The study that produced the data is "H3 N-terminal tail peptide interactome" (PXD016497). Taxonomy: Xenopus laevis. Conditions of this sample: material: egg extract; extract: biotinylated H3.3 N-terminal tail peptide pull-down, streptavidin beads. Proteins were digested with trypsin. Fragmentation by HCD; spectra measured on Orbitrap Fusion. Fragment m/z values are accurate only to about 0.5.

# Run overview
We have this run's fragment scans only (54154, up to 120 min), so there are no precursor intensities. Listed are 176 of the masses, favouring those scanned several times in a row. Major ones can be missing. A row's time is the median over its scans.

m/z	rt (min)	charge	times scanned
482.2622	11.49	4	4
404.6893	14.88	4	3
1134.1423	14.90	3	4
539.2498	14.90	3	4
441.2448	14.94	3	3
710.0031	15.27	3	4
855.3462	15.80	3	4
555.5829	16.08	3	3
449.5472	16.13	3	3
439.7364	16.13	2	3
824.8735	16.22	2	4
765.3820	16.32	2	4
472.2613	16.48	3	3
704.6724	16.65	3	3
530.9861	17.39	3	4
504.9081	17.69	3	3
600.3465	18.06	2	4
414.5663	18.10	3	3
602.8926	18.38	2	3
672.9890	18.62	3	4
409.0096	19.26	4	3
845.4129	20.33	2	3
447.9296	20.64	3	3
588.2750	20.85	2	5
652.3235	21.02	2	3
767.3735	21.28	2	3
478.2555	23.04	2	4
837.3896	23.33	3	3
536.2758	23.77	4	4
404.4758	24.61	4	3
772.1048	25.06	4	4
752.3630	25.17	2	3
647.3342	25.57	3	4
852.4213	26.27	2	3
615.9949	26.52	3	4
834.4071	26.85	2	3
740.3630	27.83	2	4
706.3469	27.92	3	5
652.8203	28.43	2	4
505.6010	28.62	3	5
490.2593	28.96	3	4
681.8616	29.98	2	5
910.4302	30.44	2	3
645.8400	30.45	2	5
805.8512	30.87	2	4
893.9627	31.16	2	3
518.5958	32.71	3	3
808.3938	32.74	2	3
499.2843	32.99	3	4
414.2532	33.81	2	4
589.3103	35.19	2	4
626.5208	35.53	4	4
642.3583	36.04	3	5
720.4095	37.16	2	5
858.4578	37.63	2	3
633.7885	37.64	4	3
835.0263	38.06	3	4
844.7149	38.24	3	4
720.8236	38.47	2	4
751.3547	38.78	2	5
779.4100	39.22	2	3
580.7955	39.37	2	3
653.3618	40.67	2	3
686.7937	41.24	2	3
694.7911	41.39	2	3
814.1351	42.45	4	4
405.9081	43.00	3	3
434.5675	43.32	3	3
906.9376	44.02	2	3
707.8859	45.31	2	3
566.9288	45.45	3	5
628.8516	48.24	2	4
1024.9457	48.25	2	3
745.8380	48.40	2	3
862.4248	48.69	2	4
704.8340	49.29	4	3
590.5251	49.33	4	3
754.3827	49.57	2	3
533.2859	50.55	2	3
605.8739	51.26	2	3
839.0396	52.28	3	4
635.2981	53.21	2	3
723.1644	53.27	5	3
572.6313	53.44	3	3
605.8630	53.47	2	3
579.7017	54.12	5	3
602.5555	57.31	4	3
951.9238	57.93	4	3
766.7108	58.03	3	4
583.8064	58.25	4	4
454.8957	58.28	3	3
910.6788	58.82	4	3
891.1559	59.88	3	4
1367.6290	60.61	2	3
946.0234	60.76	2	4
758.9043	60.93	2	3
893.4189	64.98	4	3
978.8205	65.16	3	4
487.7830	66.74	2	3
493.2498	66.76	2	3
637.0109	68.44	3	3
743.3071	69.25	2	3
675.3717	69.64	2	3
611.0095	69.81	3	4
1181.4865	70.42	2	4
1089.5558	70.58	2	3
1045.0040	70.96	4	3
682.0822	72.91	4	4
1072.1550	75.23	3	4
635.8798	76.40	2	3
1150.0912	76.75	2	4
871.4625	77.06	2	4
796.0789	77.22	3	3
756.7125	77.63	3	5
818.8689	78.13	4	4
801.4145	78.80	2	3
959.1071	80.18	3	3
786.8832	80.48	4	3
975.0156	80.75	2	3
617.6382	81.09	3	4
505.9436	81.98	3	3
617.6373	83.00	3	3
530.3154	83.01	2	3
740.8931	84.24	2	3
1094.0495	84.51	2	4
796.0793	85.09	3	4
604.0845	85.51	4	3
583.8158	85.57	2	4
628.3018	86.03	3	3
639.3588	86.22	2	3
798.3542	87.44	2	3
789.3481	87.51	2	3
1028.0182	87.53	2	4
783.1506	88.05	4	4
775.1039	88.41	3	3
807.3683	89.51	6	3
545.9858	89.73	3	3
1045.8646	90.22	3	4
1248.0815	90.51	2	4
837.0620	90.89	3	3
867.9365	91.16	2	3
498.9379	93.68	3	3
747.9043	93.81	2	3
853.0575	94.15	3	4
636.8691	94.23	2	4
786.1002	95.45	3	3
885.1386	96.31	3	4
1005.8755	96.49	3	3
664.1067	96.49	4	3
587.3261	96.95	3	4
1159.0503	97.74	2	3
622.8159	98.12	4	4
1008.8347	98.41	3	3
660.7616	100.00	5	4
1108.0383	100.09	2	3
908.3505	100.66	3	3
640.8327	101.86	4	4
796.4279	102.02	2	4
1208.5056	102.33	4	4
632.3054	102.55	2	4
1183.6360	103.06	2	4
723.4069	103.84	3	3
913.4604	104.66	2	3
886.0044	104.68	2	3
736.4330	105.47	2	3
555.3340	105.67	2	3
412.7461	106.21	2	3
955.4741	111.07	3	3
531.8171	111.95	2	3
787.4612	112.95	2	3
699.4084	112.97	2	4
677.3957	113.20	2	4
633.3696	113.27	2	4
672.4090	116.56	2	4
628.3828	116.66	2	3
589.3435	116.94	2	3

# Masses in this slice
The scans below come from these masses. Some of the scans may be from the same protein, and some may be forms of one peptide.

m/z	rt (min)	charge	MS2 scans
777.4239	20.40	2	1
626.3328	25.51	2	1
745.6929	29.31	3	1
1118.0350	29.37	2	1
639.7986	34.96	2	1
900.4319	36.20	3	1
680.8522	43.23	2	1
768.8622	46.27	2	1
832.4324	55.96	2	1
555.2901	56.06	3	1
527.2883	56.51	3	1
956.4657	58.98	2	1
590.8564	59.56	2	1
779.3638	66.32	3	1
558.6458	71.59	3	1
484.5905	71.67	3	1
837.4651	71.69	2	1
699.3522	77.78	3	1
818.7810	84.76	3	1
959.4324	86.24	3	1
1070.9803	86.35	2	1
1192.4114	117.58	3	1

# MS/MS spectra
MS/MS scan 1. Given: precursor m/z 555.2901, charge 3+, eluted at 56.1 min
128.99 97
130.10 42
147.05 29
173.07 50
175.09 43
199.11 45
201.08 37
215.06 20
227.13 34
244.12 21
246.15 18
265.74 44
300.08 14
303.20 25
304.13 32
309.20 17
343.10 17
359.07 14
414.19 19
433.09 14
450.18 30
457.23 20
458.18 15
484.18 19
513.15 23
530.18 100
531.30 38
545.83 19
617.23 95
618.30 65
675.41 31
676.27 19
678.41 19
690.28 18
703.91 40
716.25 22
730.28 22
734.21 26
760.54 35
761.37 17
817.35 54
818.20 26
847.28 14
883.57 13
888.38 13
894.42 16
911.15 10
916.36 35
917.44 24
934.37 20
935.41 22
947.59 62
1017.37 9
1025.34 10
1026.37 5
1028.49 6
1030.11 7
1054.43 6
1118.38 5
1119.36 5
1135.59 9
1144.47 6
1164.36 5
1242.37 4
Proposed sequence: KFLEESLSLSPEER, probability 99%
Protein: Ubiquitin carboxyl-terminal hydrolase (uchl3.L, Q5XHE2)
Labelled peaks:
- 530.18: y4
- 617.23: y5
- 817.35: y7
- 265.74: y4++
- 175.09: y1
- 531.30: y4 iso1
- 304.13: y2
- 734.21: b6
- 818.20: y7 iso1
- 513.15: y4-NH3
- 730.28: y6
- 716.25: b6-H2O
- 457.23: y8-NH3++ or y8-H2O++
- 934.37: b8
- 309.20: y5++
- 433.09: y3
- 847.28: b7
- 1017.37: y9

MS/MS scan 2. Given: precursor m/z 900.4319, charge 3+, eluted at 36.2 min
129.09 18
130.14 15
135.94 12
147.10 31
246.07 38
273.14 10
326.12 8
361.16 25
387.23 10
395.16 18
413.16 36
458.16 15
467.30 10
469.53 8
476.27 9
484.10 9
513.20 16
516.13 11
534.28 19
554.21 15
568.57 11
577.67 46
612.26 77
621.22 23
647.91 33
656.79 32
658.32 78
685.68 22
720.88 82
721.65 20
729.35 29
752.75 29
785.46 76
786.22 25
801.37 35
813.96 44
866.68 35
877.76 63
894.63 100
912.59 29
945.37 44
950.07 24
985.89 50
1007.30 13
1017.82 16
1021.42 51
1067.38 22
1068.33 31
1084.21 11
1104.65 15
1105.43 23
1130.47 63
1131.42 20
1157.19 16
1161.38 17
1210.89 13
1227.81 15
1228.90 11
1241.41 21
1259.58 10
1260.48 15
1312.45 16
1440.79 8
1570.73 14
Proposed sequence: DESIRVTHESSAQEGQSEAPSIDVK, probability 99%
Protein: Ubiquitin carboxyl-terminal hydrolase (uchl3.L, Q5XHE2)
Labelled peaks:
- 894.63: precursor-H2O+++
- 720.88: b13++
- 658.32: y6
- 785.46: b14++
- 1130.47: y11
- 877.76: b16++
- 1021.42: b19++
- 985.89: b18++
- 577.67: b10++
- 813.96: b15++
- 945.37: y9
- 246.07: y2
- 801.37: b7
- 647.91: b12-H2O++
- 656.79: b12++
- 147.10: y1
- 912.59: b17-H2O++
- 729.35: y7
- 361.16: y3
- 950.07: y18++
- 621.22: b11++ or y12-H2O++
- 1067.38: b9
- 1241.41: b11
- 1131.42: y11 iso1
- 534.28: b9++
- 129.09: y1-H2O
- 1312.45: b12
- 1104.65: b21-H2O++
- 1227.81: b23++ or y23++
- 1259.58: y12

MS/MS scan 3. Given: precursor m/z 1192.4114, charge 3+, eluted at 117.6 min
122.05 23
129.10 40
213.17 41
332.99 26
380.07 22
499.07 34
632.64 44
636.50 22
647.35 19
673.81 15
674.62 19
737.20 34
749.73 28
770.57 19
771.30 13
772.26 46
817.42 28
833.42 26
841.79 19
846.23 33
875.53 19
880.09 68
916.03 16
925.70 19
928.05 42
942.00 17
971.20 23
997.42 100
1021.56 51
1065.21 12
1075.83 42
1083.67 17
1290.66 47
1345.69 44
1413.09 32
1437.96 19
Proposed sequence: no confident match

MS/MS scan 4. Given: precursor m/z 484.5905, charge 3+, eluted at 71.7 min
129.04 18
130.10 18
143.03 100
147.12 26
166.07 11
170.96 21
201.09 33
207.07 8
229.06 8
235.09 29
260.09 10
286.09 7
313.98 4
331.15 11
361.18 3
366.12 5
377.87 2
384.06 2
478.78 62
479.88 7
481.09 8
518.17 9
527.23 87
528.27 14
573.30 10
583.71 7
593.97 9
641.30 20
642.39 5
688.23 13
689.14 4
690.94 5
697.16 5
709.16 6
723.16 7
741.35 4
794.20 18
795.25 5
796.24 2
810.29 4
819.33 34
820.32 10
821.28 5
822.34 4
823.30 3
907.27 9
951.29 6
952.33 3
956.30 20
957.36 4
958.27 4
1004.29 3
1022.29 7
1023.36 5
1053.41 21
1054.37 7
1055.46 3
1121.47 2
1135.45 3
Proposed sequence: AVDLPHMDIEALK, probability 99%
Protein: Large ribosomal subunit protein uL1 (rpl10a, Q7ZYS8)
Labelled peaks:
- 143.03: a2
- 527.23: y9++
- 819.33: y7
- 147.12: y1
- 170.96: b2
- 1053.41: y9
- 641.30: y11++
- 956.30: y8
- 129.04: y1-H2O
- 688.23: y6
- 331.15: y3
- 166.07: y3++
- 260.09: y2
- 820.32: y7 iso1
- 573.30: y5
- 518.17: y9-H2O++
- 583.71: y10++
- 1054.37: y9 iso1
- 286.09: b3
- 690.94: y12++
- 689.14: y6 iso1
- 957.36: y8 iso1
- 1121.47: b10

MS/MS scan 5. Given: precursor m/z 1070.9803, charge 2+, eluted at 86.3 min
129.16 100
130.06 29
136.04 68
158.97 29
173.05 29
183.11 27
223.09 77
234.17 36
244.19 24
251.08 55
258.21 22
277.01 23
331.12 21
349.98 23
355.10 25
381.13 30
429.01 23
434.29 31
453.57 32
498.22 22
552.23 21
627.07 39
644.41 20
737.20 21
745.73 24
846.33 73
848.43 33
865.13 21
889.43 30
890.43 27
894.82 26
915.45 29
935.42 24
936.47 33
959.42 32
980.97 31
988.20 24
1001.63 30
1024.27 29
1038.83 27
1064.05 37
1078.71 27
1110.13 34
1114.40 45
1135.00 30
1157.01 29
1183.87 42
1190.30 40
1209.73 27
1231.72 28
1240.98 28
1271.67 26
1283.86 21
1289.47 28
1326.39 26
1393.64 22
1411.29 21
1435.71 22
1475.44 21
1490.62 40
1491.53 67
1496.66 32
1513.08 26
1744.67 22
Proposed sequence: SYEDGVSDTDLISQYSFSK, probability 90%
Protein: Exonuclease 1 (exo1, Q9W6K2)
Labelled peaks:
- 223.09: a2
- 846.33: y7
- 136.04: imm. Y
- 251.08: b2
- 1490.62: y13
- 234.17: y2
- 959.42: y8
- 381.13: y3
- 745.73: y13++
- 1744.67: y16-NH3
- 552.23: b5

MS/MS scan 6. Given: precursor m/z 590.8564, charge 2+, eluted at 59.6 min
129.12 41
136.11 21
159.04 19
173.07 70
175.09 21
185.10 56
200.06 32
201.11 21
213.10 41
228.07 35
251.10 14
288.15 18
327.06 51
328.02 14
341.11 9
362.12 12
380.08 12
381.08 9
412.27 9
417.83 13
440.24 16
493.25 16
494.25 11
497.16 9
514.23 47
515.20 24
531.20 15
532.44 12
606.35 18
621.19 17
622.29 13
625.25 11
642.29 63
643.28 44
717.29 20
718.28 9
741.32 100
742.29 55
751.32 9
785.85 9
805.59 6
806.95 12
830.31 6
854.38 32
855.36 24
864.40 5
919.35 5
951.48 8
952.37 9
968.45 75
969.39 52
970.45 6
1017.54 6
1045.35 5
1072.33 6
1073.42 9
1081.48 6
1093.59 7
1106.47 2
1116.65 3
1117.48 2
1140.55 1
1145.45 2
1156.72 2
Proposed sequence: VLNIVQPEIR, probability 99%
Protein: Proteasome activator complex subunit 2 (LOC108707010, A0A1L8HPK4)
Labelled peaks:
- 741.32: y6
- 968.45: y8
- 642.29: y5
- 185.10: a2
- 742.29: y6 iso1
- 969.39: y8 iso1
- 327.06: b3
- 514.23: y4
- 213.10: b2
- 854.38: y7
- 175.09: y1
- 288.15: y2
- 440.24: b4
- 362.12: y6-H2O++
- 625.25: y5-NH3
- 412.27: a4
- 497.16: y4-NH3
- 951.48: y8-NH3
- 1081.48: y9

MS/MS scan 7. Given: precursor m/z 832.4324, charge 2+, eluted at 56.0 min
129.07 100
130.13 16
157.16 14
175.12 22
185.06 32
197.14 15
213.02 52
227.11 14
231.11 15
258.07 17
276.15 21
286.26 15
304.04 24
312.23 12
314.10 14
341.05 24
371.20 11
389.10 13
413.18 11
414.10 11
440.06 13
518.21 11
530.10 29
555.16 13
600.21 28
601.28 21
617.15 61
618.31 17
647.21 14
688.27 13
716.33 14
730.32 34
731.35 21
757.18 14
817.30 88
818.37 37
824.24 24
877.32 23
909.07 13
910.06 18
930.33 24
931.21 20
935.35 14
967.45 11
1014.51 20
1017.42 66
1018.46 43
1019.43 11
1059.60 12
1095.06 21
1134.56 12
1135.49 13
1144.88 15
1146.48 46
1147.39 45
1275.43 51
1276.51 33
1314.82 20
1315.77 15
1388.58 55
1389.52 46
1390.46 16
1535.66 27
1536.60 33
The same neutral mass as scan 1, at another charge and at about the same time. The peaks in common include scan 1's y1, y2, y4, y5, y6, y7 and y9.
Proposed sequence: KFLEESLSLSPEER, probability 99%
Protein: Ubiquitin carboxyl-terminal hydrolase (uchl3.L, Q5XHE2)
Labelled peaks:
- 817.30: y7
- 1017.42: y9
- 617.15: y5
- 1388.58: y12
- 1275.43: y11
- 1389.52: y12 iso1
- 1146.48: y10
- 1018.46: y9 iso1
- 818.37: y7 iso1
- 730.32: y6
- 1276.51: y11 iso1
- 530.10: y4
- 600.21: y5-NH3
- 1535.66: y13
- 304.04: y2
- 930.33: y8
- 175.12: y1
- 276.15: b2
- 731.35: y6 iso1
- 618.31: y5 iso1
- 258.07: b2-H2O
- 716.33: b6-H2O
- 647.21: b5
- 389.10: b3
- 1134.56: b10
- 371.20: b3-H2O
- 518.21: b4

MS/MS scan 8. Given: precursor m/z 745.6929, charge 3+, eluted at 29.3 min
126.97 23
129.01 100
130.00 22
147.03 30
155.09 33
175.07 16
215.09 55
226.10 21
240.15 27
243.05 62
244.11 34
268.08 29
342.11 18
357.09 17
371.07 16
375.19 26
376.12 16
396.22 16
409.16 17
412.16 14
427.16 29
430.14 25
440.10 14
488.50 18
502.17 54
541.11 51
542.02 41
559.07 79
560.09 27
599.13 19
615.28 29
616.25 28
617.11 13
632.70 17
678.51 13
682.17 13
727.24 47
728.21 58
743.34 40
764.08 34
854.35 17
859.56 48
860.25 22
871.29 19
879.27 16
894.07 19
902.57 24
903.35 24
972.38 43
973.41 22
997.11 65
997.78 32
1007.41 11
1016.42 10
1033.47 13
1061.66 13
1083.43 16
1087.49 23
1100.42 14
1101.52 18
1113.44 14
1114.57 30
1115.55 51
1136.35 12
Proposed sequence: LESTSPDEIQKQDSSIDNTK, probability 99%
Protein: Nuclear pore complex protein Nup85 (nup85, Q68FJ0)
Labelled peaks:
- 129.01: y1-H2O
- 997.11: y18++
- 243.05: b2
- 215.09: a2
- 541.11: y14+++
- 859.56: y15++
- 727.24: b13-H2O++
- 972.38: b9
- 147.03: y1
- 615.28: b6
- 903.35: y16++
- 973.41: b9 iso1
- 1083.43: b10-NH3
- 879.27: y8
- 1100.42: b10
- 440.10: y8++
- 1061.66: y19++
- 1007.41: y9

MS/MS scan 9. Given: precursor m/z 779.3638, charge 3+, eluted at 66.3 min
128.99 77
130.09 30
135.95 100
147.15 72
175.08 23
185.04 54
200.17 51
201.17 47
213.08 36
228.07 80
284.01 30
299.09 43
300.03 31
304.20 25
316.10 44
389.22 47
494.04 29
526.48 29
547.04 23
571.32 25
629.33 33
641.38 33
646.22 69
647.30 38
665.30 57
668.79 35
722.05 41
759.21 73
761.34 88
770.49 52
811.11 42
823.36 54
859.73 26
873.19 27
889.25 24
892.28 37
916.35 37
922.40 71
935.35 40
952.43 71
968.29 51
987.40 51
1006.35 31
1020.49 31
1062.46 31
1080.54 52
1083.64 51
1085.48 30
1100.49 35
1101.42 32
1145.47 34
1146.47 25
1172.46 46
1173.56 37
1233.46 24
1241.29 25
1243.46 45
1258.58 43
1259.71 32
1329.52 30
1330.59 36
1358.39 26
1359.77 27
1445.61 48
Proposed sequence: SREYQLNDSASYYLNDIER, probability 99%
Protein: Guanine nucleotide-binding protein G(I) subunit alpha-3 (gnai3.S, Q7ZXT7)
Labelled peaks:
- 135.95: imm. Y
- 759.21: y6
- 922.40: y7
- 646.22: y5
- 1445.61: y12
- 389.22: b6++
- 1172.46: y9
- 1243.46: y10
- 647.30: y5 iso1
- 1173.56: y9 iso1
- 1330.59: y11
- 1006.35: b8
- 1085.48: y8
- 873.19: b7-H2O
- 304.20: y2
- 1233.46: b11-H2O
- 547.04: b9++
- 175.08: y1

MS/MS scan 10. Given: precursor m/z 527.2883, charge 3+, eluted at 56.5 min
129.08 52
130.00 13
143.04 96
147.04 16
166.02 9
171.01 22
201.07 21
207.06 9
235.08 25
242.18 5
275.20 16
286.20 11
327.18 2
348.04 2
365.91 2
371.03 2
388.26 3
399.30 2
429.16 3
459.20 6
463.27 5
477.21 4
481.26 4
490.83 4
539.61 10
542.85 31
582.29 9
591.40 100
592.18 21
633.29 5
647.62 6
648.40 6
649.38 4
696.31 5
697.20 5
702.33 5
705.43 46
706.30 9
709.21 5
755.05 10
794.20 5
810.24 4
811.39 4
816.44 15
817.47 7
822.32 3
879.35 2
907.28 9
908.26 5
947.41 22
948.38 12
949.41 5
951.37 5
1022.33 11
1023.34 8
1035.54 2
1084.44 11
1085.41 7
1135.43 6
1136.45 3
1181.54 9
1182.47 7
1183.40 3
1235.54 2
Compared with scan 4, this peptide measures about 128.09 Da heavier. Recurring here: scan 4's b2, b3 and y1. Shifted by that mass: that scan's y2 to 388.26 (y3 here), y3 to 459.20 (y4 here), y6 to 816.44 (y7 here), y7 to 947.41 (y8 here), y8 to 1084.44 (y9 here).
Proposed sequence: AVDLPHMDIEALKK, probability 99%
Protein: Large ribosomal subunit protein uL1 (rpl10a, Q7ZYS8)
Labelled peaks:
- 591.40: y10++
- 143.04: a2
- 129.08: y1-H2O
- 705.43: y12++
- 542.85: y9++
- 171.01: b2
- 947.41: y8
- 147.04: y1
- 275.20: y2
- 816.44: y7
- 948.38: y8 iso1
- 1084.44: y9
- 286.20: b3
- 755.05: y13++
- 582.29: y10-H2O++
- 1181.54: y10
- 1182.47: y10 iso1
- 817.47: y7 iso1
- 1085.41: y9 iso1
- 459.20: y4
- 633.29: b6
- 696.31: y12-H2O++
- 388.26: y3
- 879.35: b8

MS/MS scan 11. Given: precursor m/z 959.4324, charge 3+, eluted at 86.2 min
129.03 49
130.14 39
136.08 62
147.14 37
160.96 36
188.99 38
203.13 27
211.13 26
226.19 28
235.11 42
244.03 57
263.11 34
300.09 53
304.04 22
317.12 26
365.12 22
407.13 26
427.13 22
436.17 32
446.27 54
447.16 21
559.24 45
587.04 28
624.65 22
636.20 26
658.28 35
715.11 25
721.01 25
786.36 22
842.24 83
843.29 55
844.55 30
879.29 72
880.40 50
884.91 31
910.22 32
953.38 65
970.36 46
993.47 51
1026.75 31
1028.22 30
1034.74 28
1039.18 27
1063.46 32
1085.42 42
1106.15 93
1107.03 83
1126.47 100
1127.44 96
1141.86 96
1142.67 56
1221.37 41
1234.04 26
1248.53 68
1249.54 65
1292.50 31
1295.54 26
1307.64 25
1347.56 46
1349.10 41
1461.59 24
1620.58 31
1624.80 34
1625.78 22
Proposed sequence: GMDSGFAGGEDEVYNVYDQPWLGNKK, probability 99%
Protein: SNW domain-containing protein 1 (snw1.L, A0A8J0TKF2)
Labelled peaks:
- 1141.86: y20++
- 1106.15: y19++
- 842.24: y7
- 1248.53: y10
- 1249.54: y10 iso1
- 136.08: imm. Y
- 843.29: y7 iso1
- 446.27: y4
- 129.03: y1-H2O
- 970.36: y8
- 1347.56: y11
- 559.24: y5
- 1085.42: y9
- 188.99: b2
- 147.14: y1
- 160.96: a2
- 1624.80: y13
- 1292.50: b24-H2O++
- 1461.59: y12
- 1625.78: y13 iso1
- 624.65: y10++
- 304.04: b3
- 447.16: y4 iso1

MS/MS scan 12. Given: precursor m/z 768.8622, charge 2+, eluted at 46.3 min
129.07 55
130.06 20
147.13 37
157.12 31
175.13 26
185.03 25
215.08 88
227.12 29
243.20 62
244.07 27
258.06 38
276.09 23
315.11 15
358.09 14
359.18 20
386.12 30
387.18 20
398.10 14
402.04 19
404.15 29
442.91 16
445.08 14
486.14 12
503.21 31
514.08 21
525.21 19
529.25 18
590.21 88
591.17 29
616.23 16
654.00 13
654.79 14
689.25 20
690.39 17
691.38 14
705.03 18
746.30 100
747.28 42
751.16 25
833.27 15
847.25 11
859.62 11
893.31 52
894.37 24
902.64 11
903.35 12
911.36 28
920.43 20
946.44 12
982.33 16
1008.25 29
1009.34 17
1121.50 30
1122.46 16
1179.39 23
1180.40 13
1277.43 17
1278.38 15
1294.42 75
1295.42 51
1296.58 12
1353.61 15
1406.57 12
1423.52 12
Proposed sequence: IEDGNDFGVSVQEK, probability 99%
Protein: Proteasome activator complex subunit 2 (LOC108707010, A0A1L8HPK4)
Labelled peaks:
- 746.30: y7
- 215.08: a2
- 590.21: y5
- 1294.42: y12
- 243.20: b2
- 129.07: y1-H2O
- 893.31: y8
- 1295.42: y12 iso1
- 747.28: y7 iso1
- 258.06: y2-H2O
- 147.13: y1
- 503.21: y4
- 386.12: y3-H2O
- 1008.25: y9
- 404.15: y3
- 591.17: y5 iso1
- 894.37: y8 iso1
- 1179.39: y11
- 276.09: y2
- 689.25: y6
- 529.25: b5
- 1009.34: y9 iso1
- 1277.43: y12-NH3
- 616.23: a6
- 1278.38: y12-NH3 iso1
- 358.09: b3
- 1180.40: y11 iso1
- 1423.52: y13
- 486.14: y4-NH3
- 1406.57: y13-NH3

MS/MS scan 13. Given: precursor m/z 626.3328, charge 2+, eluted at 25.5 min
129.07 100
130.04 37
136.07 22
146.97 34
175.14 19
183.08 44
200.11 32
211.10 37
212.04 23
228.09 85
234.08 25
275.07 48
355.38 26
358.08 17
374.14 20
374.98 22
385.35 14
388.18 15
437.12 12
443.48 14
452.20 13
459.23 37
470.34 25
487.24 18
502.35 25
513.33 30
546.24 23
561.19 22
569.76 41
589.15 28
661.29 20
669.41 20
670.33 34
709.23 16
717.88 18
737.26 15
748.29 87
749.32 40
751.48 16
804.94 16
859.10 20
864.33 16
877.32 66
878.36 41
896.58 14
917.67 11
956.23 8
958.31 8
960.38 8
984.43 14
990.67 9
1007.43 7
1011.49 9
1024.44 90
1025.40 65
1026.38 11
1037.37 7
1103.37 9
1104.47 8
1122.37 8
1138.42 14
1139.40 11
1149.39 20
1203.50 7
Proposed sequence: LNFESDSALKK, probability 99%
Protein: Ubiquitin carboxyl-terminal hydrolase (uchl3.L, Q5XHE2)
Labelled peaks:
- 129.07: y1-H2O
- 1024.44: y9
- 748.29: y7
- 228.09: b2
- 877.32: y8
- 1025.40: y9 iso1
- 275.07: y2
- 878.36: y8 iso1
- 569.76: y10++
- 749.32: y7 iso1
- 459.23: y4
- 146.97: y1
- 200.11: a2
- 546.24: y5
- 374.98: b3 or y7++
- 661.29: y6
- 487.24: b4-NH3
- 358.08: b3-NH3
- 864.33: b8
- 388.18: y3
- 1138.42: y10
- 1139.40: y10 iso1
- 960.38: b9-NH3
- 1007.43: y9-NH3

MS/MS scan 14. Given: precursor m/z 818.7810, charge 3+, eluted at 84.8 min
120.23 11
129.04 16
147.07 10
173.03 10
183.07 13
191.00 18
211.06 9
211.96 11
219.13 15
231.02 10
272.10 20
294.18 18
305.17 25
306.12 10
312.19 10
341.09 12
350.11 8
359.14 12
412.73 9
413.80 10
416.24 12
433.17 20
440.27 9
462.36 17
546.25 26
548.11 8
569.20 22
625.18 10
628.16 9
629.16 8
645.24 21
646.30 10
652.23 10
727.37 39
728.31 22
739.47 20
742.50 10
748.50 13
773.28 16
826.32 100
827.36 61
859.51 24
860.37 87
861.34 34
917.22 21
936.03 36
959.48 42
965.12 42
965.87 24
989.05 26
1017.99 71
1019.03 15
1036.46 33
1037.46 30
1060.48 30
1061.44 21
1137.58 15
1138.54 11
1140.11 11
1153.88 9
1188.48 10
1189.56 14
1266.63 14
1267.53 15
Proposed sequence: VALRGDDVPLTEQTVSQVLQSAK, probability 99%
Protein: Coatomer subunit zeta (Copz1, Q801P3)
Labelled peaks:
- 826.32: b8
- 860.37: y8
- 827.36: b8 iso1
- 959.48: y9
- 727.37: b7
- 861.34: y8 iso1
- 1036.46: b10
- 1060.48: y10
- 546.25: y5
- 305.17: y3
- 728.31: b7 iso1
- 569.20: b11++
- 1061.44: y10 iso1
- 645.24: y6
- 433.17: y4
- 739.47: b14-H2O++
- 462.36: b9++
- 773.28: y7
- 129.04: y1-H2O
- 1137.58: b11
- 1266.63: b12
- 748.50: b14++
- 1138.54: b11 iso1
- 1188.48: y11
- 646.30: y6 iso1
- 147.07: y1
- 413.80: b8++
- 440.27: b4

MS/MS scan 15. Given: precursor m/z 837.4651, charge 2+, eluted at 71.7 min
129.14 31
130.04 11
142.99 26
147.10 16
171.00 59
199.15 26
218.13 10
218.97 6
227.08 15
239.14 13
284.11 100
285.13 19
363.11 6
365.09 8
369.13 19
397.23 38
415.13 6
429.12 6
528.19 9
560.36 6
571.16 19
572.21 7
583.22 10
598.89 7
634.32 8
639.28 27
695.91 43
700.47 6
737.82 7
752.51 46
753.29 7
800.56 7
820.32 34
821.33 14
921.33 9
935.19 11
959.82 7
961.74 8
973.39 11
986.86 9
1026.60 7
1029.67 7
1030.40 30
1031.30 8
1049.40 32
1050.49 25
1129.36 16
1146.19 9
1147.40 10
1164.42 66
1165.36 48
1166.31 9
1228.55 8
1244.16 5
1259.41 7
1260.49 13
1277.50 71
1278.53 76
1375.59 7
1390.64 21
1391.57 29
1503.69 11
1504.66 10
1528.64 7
Proposed sequence: AVLILDNDGERLFAK, probability 99%
Protein: Coatomer subunit zeta (Copz1, Q801P3)
Labelled peaks:
- 284.11: b3
- 1277.50: y11
- 1164.42: y10
- 171.00: b2
- 1165.36: y10 iso1
- 752.51: y13++
- 695.91: y12++
- 397.23: b4
- 820.32: y7
- 1049.40: y9
- 129.14: y1-H2O
- 639.28: y11++
- 142.99: a2
- 1050.49: y9 iso1
- 1390.64: y12
- 369.13: a4
- 147.10: y1
- 821.33: y7 iso1
- 1260.49: y11-NH3
- 1503.69: y13
- 218.13: y2
- 583.22: y10++
- 1504.66: y13 iso1
- 1147.40: y10-NH3
- 634.32: y5
- 365.09: y3
- 1259.41: y11-H2O
- 598.89: b11++

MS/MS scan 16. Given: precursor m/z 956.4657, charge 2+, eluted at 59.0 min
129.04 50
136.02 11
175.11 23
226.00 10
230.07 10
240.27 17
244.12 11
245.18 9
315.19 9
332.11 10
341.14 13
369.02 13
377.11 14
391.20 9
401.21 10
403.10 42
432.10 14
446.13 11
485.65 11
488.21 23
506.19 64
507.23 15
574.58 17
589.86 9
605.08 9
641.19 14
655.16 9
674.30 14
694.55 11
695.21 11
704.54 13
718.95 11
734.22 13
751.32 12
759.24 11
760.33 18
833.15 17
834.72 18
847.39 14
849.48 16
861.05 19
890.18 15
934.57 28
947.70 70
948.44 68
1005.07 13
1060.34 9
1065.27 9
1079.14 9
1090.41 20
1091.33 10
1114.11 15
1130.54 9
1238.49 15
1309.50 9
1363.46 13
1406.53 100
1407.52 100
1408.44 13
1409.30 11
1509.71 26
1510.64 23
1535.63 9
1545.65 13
Proposed sequence: FTKEPAFEDITLESER, probability 90%
Protein: Pre-mRNA-processing factor 40 homolog A (prpf40a.S, A0A974H183)
Labelled peaks:
- 1406.53: y12
- 1407.52: y12 iso1
- 947.70: precursor-H2O++
- 948.44: precursor-NH3++
- 506.19: b4
- 488.21: b4-H2O
- 175.11: y1
- 1238.49: y10
- 507.23: b4 iso1
- 377.11: b3
- 674.30: b6
- 847.39: y7
- 734.22: y6
- 1535.63: y13
- 655.16: y11++
- 589.86: b10++
- 391.20: y3
- 1065.27: b9
- 1309.50: y11

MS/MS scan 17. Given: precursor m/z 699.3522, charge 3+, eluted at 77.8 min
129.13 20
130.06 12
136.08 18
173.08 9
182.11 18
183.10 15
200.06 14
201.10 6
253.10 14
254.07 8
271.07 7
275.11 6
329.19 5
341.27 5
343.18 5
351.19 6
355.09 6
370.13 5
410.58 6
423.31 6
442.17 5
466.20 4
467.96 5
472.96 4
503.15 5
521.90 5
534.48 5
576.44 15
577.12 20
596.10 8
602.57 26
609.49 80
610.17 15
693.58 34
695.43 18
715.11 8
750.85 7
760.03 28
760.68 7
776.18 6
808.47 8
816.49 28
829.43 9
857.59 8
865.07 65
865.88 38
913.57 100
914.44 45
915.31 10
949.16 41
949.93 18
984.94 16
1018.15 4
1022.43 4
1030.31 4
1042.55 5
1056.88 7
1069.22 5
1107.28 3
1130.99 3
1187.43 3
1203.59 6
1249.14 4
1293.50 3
Proposed sequence: QAAPPIEADSVWEELRER, probability 90%
Protein: Pre-mRNA-processing factor 40 homolog A (prpf40a.S, A0A974H183)
Labelled peaks:
- 913.57: y15++
- 609.49: y15+++
- 865.07: y14++
- 949.16: y16++
- 693.58: precursor-H2O+++
- 760.03: y12++
- 816.49: y13++
- 602.57: y9++
- 577.12: y14+++
- 136.08: b3++
- 695.43: y11++
- 182.11: b2-H2O
- 984.94: y17++
- 253.10: b3-H2O
- 200.06: b2
- 750.85: y12-H2O++
- 271.07: b3
- 351.19: b4-NH3
- 1203.59: y9
- 442.17: y3-H2O

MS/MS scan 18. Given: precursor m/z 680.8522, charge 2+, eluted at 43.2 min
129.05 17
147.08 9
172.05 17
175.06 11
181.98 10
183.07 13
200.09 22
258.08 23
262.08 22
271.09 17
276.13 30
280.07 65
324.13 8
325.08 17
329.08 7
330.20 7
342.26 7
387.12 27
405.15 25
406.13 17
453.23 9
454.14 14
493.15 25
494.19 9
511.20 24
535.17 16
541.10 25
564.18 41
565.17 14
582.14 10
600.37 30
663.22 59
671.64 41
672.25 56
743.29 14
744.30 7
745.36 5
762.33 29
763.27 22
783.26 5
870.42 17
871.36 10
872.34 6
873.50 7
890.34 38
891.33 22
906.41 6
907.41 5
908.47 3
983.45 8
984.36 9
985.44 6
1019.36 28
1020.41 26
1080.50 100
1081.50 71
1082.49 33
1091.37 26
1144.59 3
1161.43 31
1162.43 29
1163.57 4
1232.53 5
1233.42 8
Proposed sequence: QAAAEQVVAGFNR, probability 99%
Protein: Prefoldin subunit 2 (LOC108700410, A0A1L8F506)
Labelled peaks:
- 663.22: y6
- 564.18: y5
- 671.64: precursor-H2O++
- 890.34: y8
- 1161.43: y11
- 762.33: y7
- 1019.36: y9
- 493.15: y4
- 200.09: b2
- 891.33: y8 iso1
- 325.08: b4-NH3
- 271.09: b3
- 172.05: a2
- 565.17: y5 iso1
- 454.14: b5-NH3
- 183.07: b2-NH3
- 175.06: y1
- 582.14: b6-NH3
- 181.98: b2-H2O
- 453.23: b5-H2O
- 494.19: y4 iso1
- 324.13: b4-H2O
- 342.26: b4
- 873.50: y8-NH3
- 1232.53: y12
- 1144.59: y11-NH3

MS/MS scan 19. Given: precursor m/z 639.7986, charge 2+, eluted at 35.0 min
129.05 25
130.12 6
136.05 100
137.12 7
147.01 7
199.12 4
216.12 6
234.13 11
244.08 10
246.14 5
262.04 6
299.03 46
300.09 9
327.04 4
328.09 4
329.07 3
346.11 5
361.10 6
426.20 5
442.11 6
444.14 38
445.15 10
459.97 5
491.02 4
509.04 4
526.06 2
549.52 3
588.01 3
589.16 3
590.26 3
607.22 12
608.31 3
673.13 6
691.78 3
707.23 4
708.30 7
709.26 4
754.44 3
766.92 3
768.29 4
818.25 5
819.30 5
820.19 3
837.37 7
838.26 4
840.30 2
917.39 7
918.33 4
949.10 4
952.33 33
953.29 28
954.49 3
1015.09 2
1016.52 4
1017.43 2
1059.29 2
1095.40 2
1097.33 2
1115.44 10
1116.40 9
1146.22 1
Proposed sequence: YYDETYPTVK, probability 99%
Protein: Coatomer subunit zeta (Copz1, Q801P3)
Labelled peaks:
- 299.03: a2
- 444.14: y4
- 952.33: y8
- 129.05: y1-H2O
- 607.22: y5
- 445.15: y4 iso1
- 1115.44: y9
- 708.30: y6
- 147.01: y1
- 837.37: y7
- 442.11: b3
- 819.30: y7-H2O
- 426.20: y4-H2O
- 246.14: y2
- 327.04: b2
- 838.26: y7 iso1
- 709.26: y6 iso1
- 590.26: y5-NH3
- 820.19: y7-H2O iso1
- 608.31: y5 iso1
- 1097.33: y9-H2O

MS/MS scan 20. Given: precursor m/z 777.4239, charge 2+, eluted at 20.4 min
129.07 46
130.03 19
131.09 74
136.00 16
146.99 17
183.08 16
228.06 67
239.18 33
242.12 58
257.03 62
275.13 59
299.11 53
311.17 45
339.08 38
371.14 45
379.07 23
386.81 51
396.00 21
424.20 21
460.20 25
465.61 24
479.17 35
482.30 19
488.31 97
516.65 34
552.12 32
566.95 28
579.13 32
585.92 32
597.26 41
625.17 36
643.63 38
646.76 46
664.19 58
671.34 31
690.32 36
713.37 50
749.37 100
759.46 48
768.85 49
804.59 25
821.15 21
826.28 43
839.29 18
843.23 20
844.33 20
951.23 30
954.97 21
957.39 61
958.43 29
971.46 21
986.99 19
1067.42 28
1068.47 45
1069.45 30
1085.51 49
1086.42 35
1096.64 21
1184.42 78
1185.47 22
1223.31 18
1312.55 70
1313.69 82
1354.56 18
Proposed sequence: LQGAVQNQQVNVQK, probability 99%
Protein: ZW10 interactor (XELAEV_18038116mg, A0A974C544)
Labelled peaks:
- 488.31: y4
- 1184.42: y10
- 1312.55: y12
- 257.03: y2-H2O
- 957.39: y8
- 275.13: y2
- 242.12: b2
- 299.11: b3
- 1085.51: y9
- 129.07: y1-H2O
- 597.26: b6
- 1086.42: y9 iso1
- 479.17: y8++
- 958.43: y8 iso1
- 1185.47: y10 iso1
- 839.29: b8
- 146.99: y1

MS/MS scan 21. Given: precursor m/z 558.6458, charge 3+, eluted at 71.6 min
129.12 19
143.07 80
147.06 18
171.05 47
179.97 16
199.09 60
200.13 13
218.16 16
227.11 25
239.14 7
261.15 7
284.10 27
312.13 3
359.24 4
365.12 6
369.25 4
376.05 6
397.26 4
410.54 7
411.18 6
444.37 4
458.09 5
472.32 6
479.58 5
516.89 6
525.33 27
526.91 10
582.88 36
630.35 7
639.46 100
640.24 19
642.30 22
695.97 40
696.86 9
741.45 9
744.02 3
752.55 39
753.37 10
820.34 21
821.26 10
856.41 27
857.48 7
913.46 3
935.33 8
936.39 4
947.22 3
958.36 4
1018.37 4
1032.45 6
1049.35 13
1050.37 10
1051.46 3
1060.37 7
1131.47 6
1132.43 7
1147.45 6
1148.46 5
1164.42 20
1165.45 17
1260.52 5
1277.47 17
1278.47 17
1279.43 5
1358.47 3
The same neutral mass as scan 15, in a different charge state and at about the same time. The peaks in common include scan 15's y7, y9, y10, y10++, y11, y11++, y12++ and y13++.
Proposed sequence: AVLILDNDGERLFAK, probability 99%
Protein: Coatomer subunit zeta (Copz1, Q801P3)
Labelled peaks:
- 639.46: y11++
- 143.07: a2
- 199.09: b4++
- 171.05: b2
- 695.97: y12++
- 752.55: y13++
- 582.88: y10++
- 525.33: y9++
- 284.10: b3
- 820.34: y7
- 1164.42: y10
- 147.06: y1
- 1277.47: y11
- 1278.47: y11 iso1
- 1165.45: y10 iso1
- 218.16: y2
- 1049.35: y9
- 821.26: y7 iso1
- 1050.37: y9 iso1
- 935.33: y8
- 410.54: y7++
- 630.35: y11-H2O++
- 365.12: y3
- 1147.45: y10-NH3
- 1032.45: y9-NH3
- 1148.46: y10-NH3 iso1
- 1260.52: y11-NH3
- 369.25: a4
- 397.26: b4
- 936.39: y8 iso1

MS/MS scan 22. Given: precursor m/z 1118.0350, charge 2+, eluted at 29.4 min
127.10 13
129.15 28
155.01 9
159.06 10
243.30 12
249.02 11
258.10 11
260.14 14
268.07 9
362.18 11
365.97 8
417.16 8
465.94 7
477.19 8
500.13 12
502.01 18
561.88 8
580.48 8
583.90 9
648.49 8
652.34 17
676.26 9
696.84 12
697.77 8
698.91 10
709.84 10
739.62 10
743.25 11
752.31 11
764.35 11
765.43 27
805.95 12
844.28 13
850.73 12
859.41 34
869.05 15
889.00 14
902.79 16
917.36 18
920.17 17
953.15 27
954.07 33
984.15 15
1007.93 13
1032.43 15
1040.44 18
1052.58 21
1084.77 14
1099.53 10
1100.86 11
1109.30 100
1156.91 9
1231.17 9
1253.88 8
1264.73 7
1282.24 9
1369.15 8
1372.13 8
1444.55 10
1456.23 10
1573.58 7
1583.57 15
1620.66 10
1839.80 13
Proposed sequence: LESTSPDEIQKQDSSIDNTK, probability 99%
Protein: Nuclear pore complex protein Nup85 (nup85, Q68FJ0)
Labelled peaks:
- 1109.30: precursor-H2O++
- 859.41: b8
- 129.15: y1-H2O
- 243.30: b2
- 500.13: b5-H2O
- 362.18: y3
- 764.35: y7
- 1620.66: y14
- 477.19: y4

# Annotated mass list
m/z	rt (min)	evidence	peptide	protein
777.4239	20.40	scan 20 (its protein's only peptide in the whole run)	LQGAVQNQQVNVQK	ZW10 interactor (A0A974C544) (rests on one peptide)
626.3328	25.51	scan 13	LNFESDSALKK	uchl3.L
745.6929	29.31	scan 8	LESTSPDEIQKQDSSIDNTK	nup85
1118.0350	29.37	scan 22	LESTSPDEIQKQDSSIDNTK	nup85
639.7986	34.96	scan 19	YYDETYPTVK	Copz1
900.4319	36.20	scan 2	DESIRVTHESSAQEGQSEAPSIDVK	uchl3.L
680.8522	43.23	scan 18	QAAAEQVVAGFNR	Prefoldin subunit 2 (A0A1L8F506)
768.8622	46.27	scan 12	IEDGNDFGVSVQEK	Proteasome activator complex subunit 2 (A0A1L8HPK4)
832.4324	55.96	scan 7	KFLEESLSLSPEER	uchl3.L
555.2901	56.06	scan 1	KFLEESLSLSPEER	uchl3.L
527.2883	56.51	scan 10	AVDLPHMDIEALKK	rpl10a
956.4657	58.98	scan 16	FTKEPAFEDITLESER	prpf40a.S
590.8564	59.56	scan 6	VLNIVQPEIR	Proteasome activator complex subunit 2 (A0A1L8HPK4)
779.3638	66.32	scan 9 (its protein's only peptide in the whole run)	SREYQLNDSASYYLNDIER	gnai3.S (rests on one peptide)
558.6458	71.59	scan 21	AVLILDNDGERLFAK	Copz1
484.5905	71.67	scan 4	AVDLPHMDIEALK	rpl10a
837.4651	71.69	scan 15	AVLILDNDGERLFAK	Copz1
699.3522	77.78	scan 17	QAAPPIEADSVWEELRER	prpf40a.S
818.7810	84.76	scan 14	VALRGDDVPLTEQTVSQVLQSAK	Copz1
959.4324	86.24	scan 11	GMDSGFAGGEDEVYNVYDQPWLGNKK	snw1.L
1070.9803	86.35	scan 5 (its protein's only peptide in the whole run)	SYEDGVSDTDLISQYSFSK	exo1 (rests on one peptide)
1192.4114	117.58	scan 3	unknown	-

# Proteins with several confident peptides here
- Scans 1, 2, 7 and 13: 3 peptides of Ubiquitin carboxyl-terminal hydrolase (uchl3.L, Q5XHE2). These scans cover residues 111-134 and 141-165 of its 230 residues.
- Scans 4 and 10: 2 peptides of Large ribosomal subunit protein uL1 (rpl10a, Q7ZYS8). These scans cover residues 79-92 of its 217 residues.
- Scans 6 and 12: 2 peptides of Proteasome activator complex subunit 2 (LOC108707010, A0A1L8HPK4). These scans cover residues 120-129 and 149-162 of its 256 residues.
- Scans 14, 15, 19 and 21: 3 peptides of Coatomer subunit zeta (Copz1, Q801P3). These scans cover residues 25-49 and 156-178 of its 187 residues.
- Scans 16 and 17: 2 peptides of Pre-mRNA-processing factor 40 homolog A (prpf40a.S, A0A974H183). These scans cover residues 694-727 of its 907 residues.